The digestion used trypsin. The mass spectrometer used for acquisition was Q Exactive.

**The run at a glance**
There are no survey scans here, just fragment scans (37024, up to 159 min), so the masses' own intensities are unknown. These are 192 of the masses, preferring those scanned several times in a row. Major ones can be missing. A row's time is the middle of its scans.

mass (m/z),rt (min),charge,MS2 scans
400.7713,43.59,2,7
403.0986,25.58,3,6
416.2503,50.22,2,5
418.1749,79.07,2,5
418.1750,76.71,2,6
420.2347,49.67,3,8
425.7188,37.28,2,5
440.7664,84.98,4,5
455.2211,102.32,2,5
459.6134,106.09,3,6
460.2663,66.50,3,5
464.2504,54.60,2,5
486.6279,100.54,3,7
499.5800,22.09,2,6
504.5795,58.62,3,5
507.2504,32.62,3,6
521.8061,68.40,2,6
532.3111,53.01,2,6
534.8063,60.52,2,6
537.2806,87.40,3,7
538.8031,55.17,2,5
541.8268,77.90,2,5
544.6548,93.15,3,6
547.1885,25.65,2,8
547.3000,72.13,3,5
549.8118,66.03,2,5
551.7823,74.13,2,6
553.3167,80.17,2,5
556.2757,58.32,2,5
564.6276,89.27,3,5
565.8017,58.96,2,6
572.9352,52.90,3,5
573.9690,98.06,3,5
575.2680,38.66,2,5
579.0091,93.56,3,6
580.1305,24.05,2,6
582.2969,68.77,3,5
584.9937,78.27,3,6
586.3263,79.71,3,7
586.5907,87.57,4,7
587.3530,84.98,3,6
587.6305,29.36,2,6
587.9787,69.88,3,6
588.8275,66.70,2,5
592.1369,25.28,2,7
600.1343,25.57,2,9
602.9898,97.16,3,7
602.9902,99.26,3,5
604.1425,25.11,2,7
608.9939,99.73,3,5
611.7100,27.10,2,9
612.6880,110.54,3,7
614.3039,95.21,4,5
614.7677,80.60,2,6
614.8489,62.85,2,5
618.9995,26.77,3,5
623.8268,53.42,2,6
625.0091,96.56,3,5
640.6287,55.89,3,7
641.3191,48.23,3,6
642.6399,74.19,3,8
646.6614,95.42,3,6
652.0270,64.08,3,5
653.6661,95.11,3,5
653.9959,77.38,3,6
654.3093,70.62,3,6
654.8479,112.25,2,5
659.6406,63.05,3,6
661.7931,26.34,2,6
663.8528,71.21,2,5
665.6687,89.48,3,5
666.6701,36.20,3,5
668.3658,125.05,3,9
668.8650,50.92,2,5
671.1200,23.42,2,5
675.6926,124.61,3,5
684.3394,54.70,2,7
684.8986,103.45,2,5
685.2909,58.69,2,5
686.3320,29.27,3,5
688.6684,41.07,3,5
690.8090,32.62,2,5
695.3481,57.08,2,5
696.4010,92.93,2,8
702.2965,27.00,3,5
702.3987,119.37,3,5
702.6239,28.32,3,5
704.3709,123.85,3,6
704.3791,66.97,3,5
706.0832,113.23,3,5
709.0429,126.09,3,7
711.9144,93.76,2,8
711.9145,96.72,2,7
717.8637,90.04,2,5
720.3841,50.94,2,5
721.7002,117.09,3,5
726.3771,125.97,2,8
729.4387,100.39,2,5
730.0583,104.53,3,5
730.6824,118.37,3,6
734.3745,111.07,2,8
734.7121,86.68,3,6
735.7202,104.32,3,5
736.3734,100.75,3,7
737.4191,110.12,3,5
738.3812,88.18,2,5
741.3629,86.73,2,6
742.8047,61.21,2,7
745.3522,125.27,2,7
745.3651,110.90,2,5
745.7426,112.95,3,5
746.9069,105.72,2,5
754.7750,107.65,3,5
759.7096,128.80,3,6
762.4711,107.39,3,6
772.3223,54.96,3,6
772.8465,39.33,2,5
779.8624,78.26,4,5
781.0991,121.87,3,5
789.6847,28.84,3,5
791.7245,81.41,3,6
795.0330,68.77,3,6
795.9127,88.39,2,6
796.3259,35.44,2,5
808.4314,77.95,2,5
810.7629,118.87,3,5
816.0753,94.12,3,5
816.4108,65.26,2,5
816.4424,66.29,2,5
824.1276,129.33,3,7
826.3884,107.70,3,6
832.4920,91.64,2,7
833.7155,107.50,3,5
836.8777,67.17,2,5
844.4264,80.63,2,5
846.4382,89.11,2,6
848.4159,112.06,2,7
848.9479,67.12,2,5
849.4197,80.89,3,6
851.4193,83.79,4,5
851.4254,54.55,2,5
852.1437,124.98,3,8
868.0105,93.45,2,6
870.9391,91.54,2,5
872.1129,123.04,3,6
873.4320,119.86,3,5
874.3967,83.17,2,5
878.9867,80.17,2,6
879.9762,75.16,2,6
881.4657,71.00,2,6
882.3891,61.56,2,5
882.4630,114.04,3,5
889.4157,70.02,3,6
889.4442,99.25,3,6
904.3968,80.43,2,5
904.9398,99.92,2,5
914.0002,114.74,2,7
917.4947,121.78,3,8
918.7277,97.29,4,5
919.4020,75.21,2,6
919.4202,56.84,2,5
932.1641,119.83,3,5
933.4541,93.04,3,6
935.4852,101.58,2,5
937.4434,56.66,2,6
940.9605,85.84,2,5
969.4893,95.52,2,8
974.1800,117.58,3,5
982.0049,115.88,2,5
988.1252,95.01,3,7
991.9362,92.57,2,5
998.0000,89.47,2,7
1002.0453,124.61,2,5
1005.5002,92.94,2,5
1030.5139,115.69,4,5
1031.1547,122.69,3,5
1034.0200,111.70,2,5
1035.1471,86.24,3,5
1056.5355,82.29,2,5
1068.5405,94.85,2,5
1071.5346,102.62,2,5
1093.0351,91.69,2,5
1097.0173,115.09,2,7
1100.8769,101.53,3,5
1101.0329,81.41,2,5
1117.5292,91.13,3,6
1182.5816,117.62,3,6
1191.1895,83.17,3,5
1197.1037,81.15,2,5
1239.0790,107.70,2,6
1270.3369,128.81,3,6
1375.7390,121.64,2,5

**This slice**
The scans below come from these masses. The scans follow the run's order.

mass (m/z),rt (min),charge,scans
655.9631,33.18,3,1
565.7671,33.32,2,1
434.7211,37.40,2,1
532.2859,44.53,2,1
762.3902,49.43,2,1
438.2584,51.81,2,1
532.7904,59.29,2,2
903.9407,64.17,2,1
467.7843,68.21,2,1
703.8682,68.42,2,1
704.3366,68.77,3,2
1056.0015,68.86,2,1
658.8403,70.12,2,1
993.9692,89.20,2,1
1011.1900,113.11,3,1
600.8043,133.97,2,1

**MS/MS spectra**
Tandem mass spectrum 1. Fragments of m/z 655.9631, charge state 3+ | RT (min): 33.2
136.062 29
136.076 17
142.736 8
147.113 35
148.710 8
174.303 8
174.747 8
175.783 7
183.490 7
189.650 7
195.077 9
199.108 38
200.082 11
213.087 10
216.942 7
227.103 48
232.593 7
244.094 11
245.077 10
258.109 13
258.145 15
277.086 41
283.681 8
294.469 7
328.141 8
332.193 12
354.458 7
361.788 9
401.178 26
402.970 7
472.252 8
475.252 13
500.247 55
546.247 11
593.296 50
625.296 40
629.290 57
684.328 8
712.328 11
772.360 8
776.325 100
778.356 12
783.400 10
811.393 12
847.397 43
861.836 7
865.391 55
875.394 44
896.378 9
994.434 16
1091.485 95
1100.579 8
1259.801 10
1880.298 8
Ranked matches:
1. REDVEM(ox)VPESSSEAQEK: 0.99
Peak assignments: y1 +K at 147.11, y4 +AQE at 475.25, y7 +SSE at 778.36, y8 +S at 865.39, y9 +E at 994.43, y10 +P at 1091.49, y10++ at 546.25, b3 +RED at 401.18, b4 +V at 500.25, b5 +E at 629.29, b6 +M(ox) at 776.33, b7 +V at 875.39, y2-H2O at 258.15, y16-H2O++ at 896.38, b6-CH4SO at 712.33, b7-CH4SO at 811.39, a4 at 472.25, a7 at 847.40, internal-PE-CO at 199.11, internal-PE at 227.10, internal-ED at 245.08, internal-QE at 258.11, internal-EM(ox) at 277.09

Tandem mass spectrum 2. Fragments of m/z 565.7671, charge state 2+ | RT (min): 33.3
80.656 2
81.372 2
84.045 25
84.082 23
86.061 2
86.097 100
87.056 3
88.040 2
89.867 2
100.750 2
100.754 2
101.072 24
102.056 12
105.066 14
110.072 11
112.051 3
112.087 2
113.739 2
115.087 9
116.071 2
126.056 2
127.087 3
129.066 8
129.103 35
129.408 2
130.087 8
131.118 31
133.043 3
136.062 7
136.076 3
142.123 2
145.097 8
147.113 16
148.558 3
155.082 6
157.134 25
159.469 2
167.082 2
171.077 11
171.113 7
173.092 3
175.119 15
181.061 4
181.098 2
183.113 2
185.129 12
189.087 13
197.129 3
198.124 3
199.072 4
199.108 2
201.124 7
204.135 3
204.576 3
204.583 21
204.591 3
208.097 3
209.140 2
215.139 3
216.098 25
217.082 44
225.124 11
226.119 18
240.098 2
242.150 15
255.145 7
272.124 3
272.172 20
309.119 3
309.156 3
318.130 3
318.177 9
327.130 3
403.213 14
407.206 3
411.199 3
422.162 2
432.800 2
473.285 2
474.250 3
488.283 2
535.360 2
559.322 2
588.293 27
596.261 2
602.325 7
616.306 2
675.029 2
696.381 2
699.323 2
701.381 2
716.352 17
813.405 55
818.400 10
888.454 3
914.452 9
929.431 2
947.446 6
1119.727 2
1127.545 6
Ranked matches:
1. TDTPQNAMPR: 0.99
Peak assignments: y1 +R at 175.12, y2 +P at 272.17, y3 +M at 403.21, y4 +A at 474.25, y5 +N at 588.29, y6 +Q at 716.35, y7 +P at 813.41, y7++ at 407.21, y8 +T at 914.45, b2 +TD at 217.08, b3 +T at 318.13, y2-NH3 at 255.15, y6-NH3 at 699.32, b2-H2O at 199.07, a2 at 189.09, internal-PQNA at 411.20, Q-NH3 immonium at 84.05, N immonium at 87.06, D immonium at 88.04, Q immonium at 101.07, R-NH3 immonium at 112.09
Likely co-fragmented peptide: ALETDEAVQR (2+), giving b2 at 185.13, y4 at 473.29, y5 at 602.33, y7 at 818.40, y8 at 947.45

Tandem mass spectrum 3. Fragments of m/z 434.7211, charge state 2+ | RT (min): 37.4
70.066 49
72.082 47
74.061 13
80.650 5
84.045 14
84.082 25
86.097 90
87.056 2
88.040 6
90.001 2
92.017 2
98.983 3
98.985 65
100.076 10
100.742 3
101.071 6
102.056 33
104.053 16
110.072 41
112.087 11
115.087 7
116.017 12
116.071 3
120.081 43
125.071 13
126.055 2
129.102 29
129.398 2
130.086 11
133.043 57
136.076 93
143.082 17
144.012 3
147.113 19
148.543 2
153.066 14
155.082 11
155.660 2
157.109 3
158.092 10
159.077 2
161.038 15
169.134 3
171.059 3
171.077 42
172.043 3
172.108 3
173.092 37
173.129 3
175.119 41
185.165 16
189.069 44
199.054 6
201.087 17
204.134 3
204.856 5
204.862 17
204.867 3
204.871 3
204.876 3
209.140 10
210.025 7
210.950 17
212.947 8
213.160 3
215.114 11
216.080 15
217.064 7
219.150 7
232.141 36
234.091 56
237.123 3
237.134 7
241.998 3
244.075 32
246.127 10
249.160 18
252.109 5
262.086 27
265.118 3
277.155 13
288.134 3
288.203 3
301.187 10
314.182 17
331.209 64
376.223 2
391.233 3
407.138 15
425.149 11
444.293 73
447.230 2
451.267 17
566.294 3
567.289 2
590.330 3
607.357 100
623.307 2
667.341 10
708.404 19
Ranked matches:
1. C(cam)TYVVAR: 0.90
Peak assignments: y1 +R at 175.12, y4 +VVA at 444.29, y5 +Y at 607.36, y6 +T at 708.40, b2 +C(cam)T at 262.09, b3 +Y at 425.15, y1-H2O at 157.11, y1-NH3 at 158.09, y5-NH3 at 590.33, b2-H2O at 244.08, b3-H2O at 407.14, a1 at 133.04, a2 at 234.09, V immonium at 72.08, T immonium at 74.06, R-NH3 immonium at 112.09, Y immonium at 136.08

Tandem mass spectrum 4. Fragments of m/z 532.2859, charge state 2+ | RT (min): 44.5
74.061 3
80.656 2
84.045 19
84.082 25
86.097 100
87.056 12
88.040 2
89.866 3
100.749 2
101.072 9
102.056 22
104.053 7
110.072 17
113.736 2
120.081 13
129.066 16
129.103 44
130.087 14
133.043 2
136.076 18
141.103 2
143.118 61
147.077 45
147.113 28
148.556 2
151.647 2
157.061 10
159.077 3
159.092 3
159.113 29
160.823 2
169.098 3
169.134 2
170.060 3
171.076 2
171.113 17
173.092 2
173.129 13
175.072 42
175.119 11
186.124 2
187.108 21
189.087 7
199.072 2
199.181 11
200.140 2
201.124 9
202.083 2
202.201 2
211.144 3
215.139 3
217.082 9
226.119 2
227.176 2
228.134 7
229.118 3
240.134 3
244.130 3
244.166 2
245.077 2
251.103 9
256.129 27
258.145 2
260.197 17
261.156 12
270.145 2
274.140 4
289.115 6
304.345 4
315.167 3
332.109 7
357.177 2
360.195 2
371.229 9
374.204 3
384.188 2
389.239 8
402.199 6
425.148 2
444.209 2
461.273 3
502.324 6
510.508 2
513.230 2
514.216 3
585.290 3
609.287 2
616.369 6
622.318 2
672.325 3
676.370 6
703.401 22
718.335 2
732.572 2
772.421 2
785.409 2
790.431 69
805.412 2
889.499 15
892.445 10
Ranked matches:
1. SSVSSNLELK: 0.99
Peak assignments: y1 +K at 147.11, y2 +L at 260.20, y3 +E at 389.24, y4 +L at 502.32, y5 +N at 616.37, y6 +S at 703.40, y7 +S at 790.43, y8 +V at 889.50, b2 +SS at 175.07, b3 +V at 274.14, y1-H2O at 129.10, y1-NH3 at 130.09, y3-H2O at 371.23, y7-H2O at 772.42, b2-H2O at 157.06, b3-H2O at 256.13, a2 at 147.08, internal-SV-CO at 159.11, internal-SV-H2O at 169.10, internal-SV at 187.11, internal-NL-CO at 200.14, internal-SN at 202.08, internal-NL at 228.13, internal-SSN at 289.12, internal-SNL at 315.17, internal-NLE at 357.18, internal-SSNL at 402.20, internal-SNLE at 444.21, E-H2O immonium at 84.05, K-NH3 immonium at 84.08, L/I immonium at 86.10, N immonium at 87.06, E immonium at 102.06

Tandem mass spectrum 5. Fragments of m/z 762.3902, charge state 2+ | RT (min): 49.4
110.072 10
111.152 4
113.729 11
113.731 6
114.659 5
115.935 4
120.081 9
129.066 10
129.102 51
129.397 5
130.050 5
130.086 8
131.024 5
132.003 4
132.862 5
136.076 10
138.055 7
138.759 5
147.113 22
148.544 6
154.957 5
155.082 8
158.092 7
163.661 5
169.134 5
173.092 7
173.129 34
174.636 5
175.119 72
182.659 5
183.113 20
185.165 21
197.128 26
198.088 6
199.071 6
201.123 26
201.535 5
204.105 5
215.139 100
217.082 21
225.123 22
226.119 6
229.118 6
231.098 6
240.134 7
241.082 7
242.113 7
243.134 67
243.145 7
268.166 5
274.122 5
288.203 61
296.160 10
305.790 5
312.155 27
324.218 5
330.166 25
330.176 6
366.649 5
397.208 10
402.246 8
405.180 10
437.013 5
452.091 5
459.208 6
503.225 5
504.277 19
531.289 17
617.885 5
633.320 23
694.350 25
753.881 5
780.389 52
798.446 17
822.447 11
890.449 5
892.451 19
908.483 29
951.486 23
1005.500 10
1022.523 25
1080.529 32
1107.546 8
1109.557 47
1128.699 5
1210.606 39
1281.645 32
Ranked matches: none found

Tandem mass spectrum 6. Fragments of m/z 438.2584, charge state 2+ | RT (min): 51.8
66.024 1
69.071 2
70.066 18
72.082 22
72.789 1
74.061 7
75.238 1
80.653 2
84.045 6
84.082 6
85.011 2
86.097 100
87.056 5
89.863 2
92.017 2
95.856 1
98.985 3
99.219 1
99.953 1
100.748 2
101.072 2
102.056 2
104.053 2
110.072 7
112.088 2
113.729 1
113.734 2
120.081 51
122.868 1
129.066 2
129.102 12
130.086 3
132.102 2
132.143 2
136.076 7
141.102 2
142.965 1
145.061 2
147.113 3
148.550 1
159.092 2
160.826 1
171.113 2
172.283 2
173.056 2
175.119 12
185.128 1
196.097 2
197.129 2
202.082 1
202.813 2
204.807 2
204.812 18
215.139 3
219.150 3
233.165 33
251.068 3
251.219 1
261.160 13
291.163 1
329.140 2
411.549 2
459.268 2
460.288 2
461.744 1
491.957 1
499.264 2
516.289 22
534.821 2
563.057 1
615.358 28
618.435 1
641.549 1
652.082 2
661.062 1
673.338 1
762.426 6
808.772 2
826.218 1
Ranked matches:
1. IFVGGLNR: 0.75
Peak assignments: y1 +R at 175.12, y4 +GLN at 459.27, y5 +G at 516.29, y6 +V at 615.36, y7 +F at 762.43, b2 +IF at 261.16, y5-NH3 at 499.26, a2 at 233.17, internal-GL at 171.11, V immonium at 72.08, L/I immonium at 86.10, N immonium at 87.06, R-NH3 immonium at 112.09, F immonium at 120.08

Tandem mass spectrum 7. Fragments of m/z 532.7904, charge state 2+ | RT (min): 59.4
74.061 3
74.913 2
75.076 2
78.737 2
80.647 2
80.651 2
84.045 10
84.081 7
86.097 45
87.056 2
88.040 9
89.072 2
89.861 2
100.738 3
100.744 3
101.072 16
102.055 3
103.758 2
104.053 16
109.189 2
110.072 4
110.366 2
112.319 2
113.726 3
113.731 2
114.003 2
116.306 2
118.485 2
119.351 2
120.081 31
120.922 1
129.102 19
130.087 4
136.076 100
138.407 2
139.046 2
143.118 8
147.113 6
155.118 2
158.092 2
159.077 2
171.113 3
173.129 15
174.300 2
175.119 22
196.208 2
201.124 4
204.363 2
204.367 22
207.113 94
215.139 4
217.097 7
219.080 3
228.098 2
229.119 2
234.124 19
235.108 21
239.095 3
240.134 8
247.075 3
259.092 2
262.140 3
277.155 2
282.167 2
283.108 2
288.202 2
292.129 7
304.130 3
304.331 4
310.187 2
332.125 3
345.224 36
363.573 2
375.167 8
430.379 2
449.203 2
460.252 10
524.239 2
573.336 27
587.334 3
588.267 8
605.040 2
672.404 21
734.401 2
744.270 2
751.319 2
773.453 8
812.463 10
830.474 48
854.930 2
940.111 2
Ranked matches:
1. AYGTVIDGLR: 0.99
Peak assignments: y1 +R at 175.12, y2 +L at 288.20, y3 +G at 345.22, y4 +D at 460.25, y5 +I at 573.34, y6 +V at 672.40, y7 +T at 773.45, y8 +G at 830.47, b2 +AY at 235.11, b3 +G at 292.13, y1-NH3 at 158.09, y8-H2O at 812.46, b2-H2O at 217.10, b4-H2O at 375.17, a2 at 207.11, internal-GL-CO at 143.12, internal-GT at 159.08, internal-GL at 171.11, internal-TV-CO at 173.13, internal-TV at 201.12, internal-ID at 229.12, T immonium at 74.06, L/I immonium at 86.10, D immonium at 88.04, Y immonium at 136.08

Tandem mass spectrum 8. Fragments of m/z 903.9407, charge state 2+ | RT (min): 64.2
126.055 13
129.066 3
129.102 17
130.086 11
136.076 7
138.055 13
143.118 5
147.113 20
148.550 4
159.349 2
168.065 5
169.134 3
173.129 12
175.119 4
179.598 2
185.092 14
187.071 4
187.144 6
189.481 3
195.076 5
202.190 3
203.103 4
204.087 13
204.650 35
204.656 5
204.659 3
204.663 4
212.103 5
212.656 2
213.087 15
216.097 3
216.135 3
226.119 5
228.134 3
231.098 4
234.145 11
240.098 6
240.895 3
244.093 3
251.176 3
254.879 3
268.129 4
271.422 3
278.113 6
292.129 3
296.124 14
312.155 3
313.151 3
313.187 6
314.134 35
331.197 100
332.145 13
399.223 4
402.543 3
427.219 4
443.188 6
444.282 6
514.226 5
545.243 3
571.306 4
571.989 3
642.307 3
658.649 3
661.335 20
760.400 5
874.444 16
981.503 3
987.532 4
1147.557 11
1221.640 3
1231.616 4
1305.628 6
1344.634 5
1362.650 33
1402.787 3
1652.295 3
Ranked matches:
1. ETTLGGTC(cam)LNVGC(cam)IPSK: 0.99
Peak assignments: y1 +K at 147.11, y2 +S at 234.15, y3 +P at 331.20, y4 +I at 444.28, y6 +GC(cam) at 661.34, y7 +V at 760.40, y8 +N at 874.44, y9 +L at 987.53, y10 +C(cam) at 1147.56, y12 +GT at 1305.63, y13 +G at 1362.65, b2 +ET at 231.10, b3 +T at 332.15, y1-H2O at 129.10, y1-NH3 at 130.09, y2-H2O at 216.14, y3-H2O at 313.19, y13-H2O at 1344.63, b2-H2O at 213.09, b3-H2O at 314.13, b4-H2O at 427.22, b7-H2O at 642.31, a2 at 203.10, internal-PS at 185.09, internal-GGT at 216.10, internal-LN at 228.13

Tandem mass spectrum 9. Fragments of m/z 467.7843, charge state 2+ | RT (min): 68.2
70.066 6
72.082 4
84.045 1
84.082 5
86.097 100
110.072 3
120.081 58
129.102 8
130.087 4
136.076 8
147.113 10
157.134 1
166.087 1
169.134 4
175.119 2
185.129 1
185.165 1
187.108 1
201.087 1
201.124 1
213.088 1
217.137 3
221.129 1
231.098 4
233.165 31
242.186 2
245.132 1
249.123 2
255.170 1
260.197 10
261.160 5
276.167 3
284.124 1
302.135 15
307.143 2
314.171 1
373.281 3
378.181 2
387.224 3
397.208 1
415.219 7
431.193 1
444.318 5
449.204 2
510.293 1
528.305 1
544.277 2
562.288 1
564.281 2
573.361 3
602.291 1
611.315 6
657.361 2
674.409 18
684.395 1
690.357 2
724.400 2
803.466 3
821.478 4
Ranked matches:
1. LFTEAILK: 0.99
Peak assignments: y1 +K at 147.11, y2 +L at 260.20, y3 +I at 373.28, y4 +A at 444.32, y5 +E at 573.36, y6 +T at 674.41, y7 +F at 821.48, b2 +LF at 261.16, b5 +TEA at 562.29, y1-H2O at 129.10, y1-NH3 at 130.09, y2-H2O at 242.19, y7-H2O at 803.47, b5-H2O at 544.28, b6-H2O at 657.36, a2 at 233.17, internal-AI-CO at 157.13, internal-AI at 185.13, internal-EA at 201.09, internal-TE-H2O at 213.09, internal-FT-CO at 221.13, internal-TE at 231.10, internal-FT at 249.12, internal-TEA-H2O at 284.12, internal-TEA at 302.14, internal-EAI at 314.17, internal-TEAI at 415.22, internal-FTEA at 449.20, E-H2O immonium at 84.05, K-NH3 immonium at 84.08, L/I immonium at 86.10, F immonium at 120.08

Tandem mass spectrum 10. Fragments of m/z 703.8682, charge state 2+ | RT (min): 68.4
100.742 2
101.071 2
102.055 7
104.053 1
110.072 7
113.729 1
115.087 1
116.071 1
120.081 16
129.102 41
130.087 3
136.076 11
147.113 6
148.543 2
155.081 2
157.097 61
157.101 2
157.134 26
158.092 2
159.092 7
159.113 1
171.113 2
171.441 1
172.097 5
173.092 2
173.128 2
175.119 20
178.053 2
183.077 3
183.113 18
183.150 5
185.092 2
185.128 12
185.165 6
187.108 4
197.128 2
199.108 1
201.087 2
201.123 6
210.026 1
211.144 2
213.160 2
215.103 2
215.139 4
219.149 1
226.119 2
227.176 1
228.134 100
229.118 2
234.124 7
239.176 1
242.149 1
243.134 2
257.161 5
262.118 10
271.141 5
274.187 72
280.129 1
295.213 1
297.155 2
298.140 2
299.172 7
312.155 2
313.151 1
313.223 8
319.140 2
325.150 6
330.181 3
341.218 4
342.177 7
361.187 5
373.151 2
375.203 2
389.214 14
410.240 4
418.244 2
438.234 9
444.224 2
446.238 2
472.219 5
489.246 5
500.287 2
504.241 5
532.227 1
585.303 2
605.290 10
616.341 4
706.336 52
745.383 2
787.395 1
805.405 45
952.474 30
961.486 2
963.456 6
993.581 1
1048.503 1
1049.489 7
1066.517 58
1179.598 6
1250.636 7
Ranked matches:
1. GVAINFVTTDDVR: 0.99
Peak assignments: y1 +R at 175.12, y2 +V at 274.19, y3 +D at 389.21, y4 +D at 504.24, y5 +T at 605.29, y6 +T at 706.34, y7 +V at 805.41, y8 +F at 952.47, y9 +N at 1066.52, y10 +I at 1179.60, y11 +A at 1250.64, b2 +GV at 157.10, b3 +A at 228.13, b4 +I at 341.22, y1-NH3 at 158.09, y2-NH3 at 257.16, y7-H2O at 787.40, y9-H2O at 1048.50, y9-NH3 at 1049.49, b5-NH3 at 438.23, b6-NH3 at 585.30, a2 at 129.10, a4 at 313.22, internal-AI-CO at 157.13, internal-VA at 171.11, internal-VT-CO at 173.13, internal-VT-H2O at 183.11, internal-AI at 185.13, internal-DV-CO at 187.11, internal-VT at 201.12, internal-DV at 215.10, internal-NF-CO at 234.12, internal-NF at 262.12, internal-AIN at 299.17, internal-NFV at 361.19, internal-INF at 375.20, internal-AINF at 446.24, F immonium at 120.08

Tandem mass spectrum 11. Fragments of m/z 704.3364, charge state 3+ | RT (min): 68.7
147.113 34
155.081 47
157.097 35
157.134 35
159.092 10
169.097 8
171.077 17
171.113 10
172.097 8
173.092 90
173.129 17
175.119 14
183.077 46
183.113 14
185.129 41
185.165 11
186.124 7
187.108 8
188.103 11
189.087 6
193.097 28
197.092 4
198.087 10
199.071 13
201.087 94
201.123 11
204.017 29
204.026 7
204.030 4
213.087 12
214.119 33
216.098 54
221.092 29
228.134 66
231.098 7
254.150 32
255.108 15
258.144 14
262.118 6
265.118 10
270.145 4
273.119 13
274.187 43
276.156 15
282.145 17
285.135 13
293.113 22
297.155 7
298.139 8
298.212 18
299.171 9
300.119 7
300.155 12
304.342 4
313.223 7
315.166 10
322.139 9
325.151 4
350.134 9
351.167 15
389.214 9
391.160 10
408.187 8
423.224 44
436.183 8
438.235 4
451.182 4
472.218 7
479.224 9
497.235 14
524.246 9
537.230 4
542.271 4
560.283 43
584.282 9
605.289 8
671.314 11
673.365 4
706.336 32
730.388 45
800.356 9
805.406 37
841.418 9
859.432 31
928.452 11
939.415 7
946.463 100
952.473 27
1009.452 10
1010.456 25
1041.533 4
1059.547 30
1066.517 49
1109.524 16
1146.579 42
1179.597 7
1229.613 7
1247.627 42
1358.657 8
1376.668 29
Ranked matches:
1. EAVNTGYETSLSEGLHFEK: 0.99
Peak assignments: y1 +K at 147.11, y2 +E at 276.16, y3 +F at 423.22, y4 +H at 560.28, y5 +L at 673.37, y6 +G at 730.39, y7 +E at 859.43, y8 +S at 946.46, y9 +L at 1059.55, y10 +S at 1146.58, y11 +T at 1247.63, y12 +E at 1376.67, b2 +EA at 201.09, b3 +V at 300.16, y2-H2O at 258.14, y4-H2O at 542.27, y7-H2O at 841.42, y8-H2O at 928.45, y9-H2O at 1041.53, y11-H2O at 1229.61, y12-H2O at 1358.66, b2-H2O at 183.08, b3-H2O at 282.15, b5-H2O at 497.24, a2 at 173.09, internal-NTG-H2O at 255.11, internal-NTG at 273.12, internal-VNT-H2O at 297.16, internal-VNT at 315.17, internal-TGY at 322.14, internal-GYE at 350.13, internal-NTGY at 436.18, internal-TGYE at 451.18
Likely co-fragmented peptide: GVAINFVTTDDVR (2+), giving b2 at 157.10, y1 at 175.12, b3 at 228.13, y2 at 274.19, y3 at 389.21, y5 at 605.29, y6 at 706.34, y7 at 805.41, y8 at 952.47, y9 at 1066.52, y10 at 1179.60

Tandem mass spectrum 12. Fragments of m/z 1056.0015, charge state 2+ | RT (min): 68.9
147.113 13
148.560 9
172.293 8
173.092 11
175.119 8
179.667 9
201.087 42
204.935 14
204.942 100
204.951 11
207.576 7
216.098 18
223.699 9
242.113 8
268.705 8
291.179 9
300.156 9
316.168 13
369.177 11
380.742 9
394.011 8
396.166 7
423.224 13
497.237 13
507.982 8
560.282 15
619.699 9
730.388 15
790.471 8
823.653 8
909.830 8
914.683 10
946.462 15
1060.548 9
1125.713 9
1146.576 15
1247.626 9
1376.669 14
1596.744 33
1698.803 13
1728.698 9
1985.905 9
The same neutral mass as scan 11, at another charge and at about the same time. Shared peaks include that scan's y1, y3, y4, y6, y8, y10, y11 and y12.
Ranked matches:
1. EAVNTGYETSLSEGLHFEK: 0.99
Peak assignments: y1 +K at 147.11, y3 +FE at 423.22, y4 +H at 560.28, y6 +GL at 730.39, y8 +SE at 946.46, y10 +SL at 1146.58, y11 +T at 1247.63, y12 +E at 1376.67, y14 +GY at 1596.74, b2 +EA at 201.09, b3 +V at 300.16, b5-H2O at 497.24, a2 at 173.09

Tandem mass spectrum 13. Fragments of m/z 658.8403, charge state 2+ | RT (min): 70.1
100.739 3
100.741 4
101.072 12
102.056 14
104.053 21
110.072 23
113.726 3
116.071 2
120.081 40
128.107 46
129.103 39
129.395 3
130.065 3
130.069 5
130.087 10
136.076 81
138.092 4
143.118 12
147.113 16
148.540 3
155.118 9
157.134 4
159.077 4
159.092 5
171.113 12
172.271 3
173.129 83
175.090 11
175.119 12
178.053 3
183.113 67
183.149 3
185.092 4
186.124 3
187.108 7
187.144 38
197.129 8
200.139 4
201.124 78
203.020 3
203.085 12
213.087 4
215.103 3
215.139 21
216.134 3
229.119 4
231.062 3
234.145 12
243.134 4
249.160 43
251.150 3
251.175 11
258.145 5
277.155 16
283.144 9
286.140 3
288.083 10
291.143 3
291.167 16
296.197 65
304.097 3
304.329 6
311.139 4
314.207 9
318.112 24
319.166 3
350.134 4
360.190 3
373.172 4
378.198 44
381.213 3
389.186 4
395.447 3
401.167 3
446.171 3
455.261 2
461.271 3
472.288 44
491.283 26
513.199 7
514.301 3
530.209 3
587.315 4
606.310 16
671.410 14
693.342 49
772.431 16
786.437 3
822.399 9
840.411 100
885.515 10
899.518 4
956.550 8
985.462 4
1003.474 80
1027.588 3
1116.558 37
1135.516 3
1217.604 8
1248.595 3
Ranked matches:
1. VTLYFSDISGSK: 0.99
Peak assignments: y1 +K at 147.11, y2 +S at 234.15, y3 +G at 291.17, y4 +S at 378.20, y5 +I at 491.28, y6 +D at 606.31, y7 +S at 693.34, y8 +F at 840.41, y9 +Y at 1003.47, y10 +L at 1116.56, y11 +T at 1217.60, b2 +VT at 201.12, b3 +L at 314.21, y1-H2O at 129.10, y1-NH3 at 130.09, y2-H2O at 216.13, y4-H2O at 360.19, y8-H2O at 822.40, y9-H2O at 985.46, b2-H2O at 183.11, b3-H2O at 296.20, a2 at 173.13, internal-TL-CO at 187.14, internal-TL-H2O at 197.13, internal-TL at 215.14, internal-DI at 229.12, internal-LY-CO at 249.16, internal-ISG at 258.15, internal-LY at 277.16, internal-YF-CO at 283.14, internal-YF at 311.14, internal-FSD at 350.13, internal-DISG at 373.17, internal-YFSD at 513.20, F immonium at 120.08, Y immonium at 136.08

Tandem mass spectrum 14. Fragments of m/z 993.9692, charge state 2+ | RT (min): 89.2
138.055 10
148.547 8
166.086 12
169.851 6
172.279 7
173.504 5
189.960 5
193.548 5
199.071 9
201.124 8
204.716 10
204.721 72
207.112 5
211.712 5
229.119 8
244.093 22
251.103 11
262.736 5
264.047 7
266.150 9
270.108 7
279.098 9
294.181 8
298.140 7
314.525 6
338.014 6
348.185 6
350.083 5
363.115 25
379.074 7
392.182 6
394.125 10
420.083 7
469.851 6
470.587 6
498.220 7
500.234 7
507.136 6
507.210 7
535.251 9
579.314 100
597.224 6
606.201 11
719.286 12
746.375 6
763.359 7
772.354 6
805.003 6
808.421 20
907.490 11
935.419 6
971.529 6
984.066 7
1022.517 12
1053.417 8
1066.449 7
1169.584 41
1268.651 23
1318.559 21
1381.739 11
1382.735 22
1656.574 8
Ranked matches:
1. ADC(cam)C(cam)VLVFDVTQPSTFK: 0.99
Peak assignments: y2 +FK at 294.18, y5 +PST at 579.31, y7 +TQ at 808.42, y8 +V at 907.49, y9 +D at 1022.52, y10 +F at 1169.58, y11 +V at 1268.65, y12 +L at 1381.74, b4 at 507.14, b5 +V at 606.20, b6 +L at 719.29

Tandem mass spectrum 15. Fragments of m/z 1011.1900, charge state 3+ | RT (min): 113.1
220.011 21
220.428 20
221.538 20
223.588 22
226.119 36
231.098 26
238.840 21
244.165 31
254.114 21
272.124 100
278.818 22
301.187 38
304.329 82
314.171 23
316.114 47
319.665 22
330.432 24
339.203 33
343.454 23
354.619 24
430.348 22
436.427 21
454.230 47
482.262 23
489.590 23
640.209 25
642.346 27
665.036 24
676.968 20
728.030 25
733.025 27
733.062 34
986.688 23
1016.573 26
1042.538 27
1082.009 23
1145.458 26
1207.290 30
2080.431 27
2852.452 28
Ranked matches:
1. EAAISLGLLTEEQFAEWVRPEDMLGPK as its M+2 isotope: 0.50
2. EAAISLGLLTEEQ(deam)FAEWVRPEDMLGPK as its M+1 isotope: 0.05
Peak assignments under the best match: y2 +PK at 244.17, y3 +G at 301.19, y9 at 1042.54, b3 +EAA at 272.12, b7 at 642.35, b3-H2O at 254.11, b5-H2O at 454.23

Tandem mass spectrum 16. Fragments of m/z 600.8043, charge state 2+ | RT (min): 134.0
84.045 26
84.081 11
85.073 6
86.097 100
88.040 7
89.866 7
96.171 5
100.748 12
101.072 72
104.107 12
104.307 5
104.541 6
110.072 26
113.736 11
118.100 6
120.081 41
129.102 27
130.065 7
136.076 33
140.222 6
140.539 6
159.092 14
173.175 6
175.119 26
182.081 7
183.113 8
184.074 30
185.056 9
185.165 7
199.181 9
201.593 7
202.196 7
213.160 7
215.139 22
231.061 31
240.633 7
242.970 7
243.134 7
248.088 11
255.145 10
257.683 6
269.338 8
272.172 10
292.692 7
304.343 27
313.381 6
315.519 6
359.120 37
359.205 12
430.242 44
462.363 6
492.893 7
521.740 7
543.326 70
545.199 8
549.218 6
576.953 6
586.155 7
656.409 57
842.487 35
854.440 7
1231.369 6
Ranked matches: not identified

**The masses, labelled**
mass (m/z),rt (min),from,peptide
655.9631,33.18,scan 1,REDVEM(ox)VPESSSEAQEK
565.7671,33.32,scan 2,TDTPQNAMPR
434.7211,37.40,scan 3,C(cam)TYVVAR
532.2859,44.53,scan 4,SSVSSNLELK
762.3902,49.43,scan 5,unknown
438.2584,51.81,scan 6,IFVGGLNR (uncertain)
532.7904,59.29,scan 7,AYGTVIDGLR
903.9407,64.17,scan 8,ETTLGGTC(cam)LNVGC(cam)IPSK
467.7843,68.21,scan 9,LFTEAILK
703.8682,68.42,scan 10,GVAINFVTTDDVR
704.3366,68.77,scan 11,EAVNTGYETSLSEGLHFEK
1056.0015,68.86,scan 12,EAVNTGYETSLSEGLHFEK
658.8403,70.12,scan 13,VTLYFSDISGSK
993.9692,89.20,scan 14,ADC(cam)C(cam)VLVFDVTQPSTFK
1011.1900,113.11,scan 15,EAAISLGLLTEEQFAEWVRPEDMLGPK as its M+2 isotope (uncertain)
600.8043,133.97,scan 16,unknown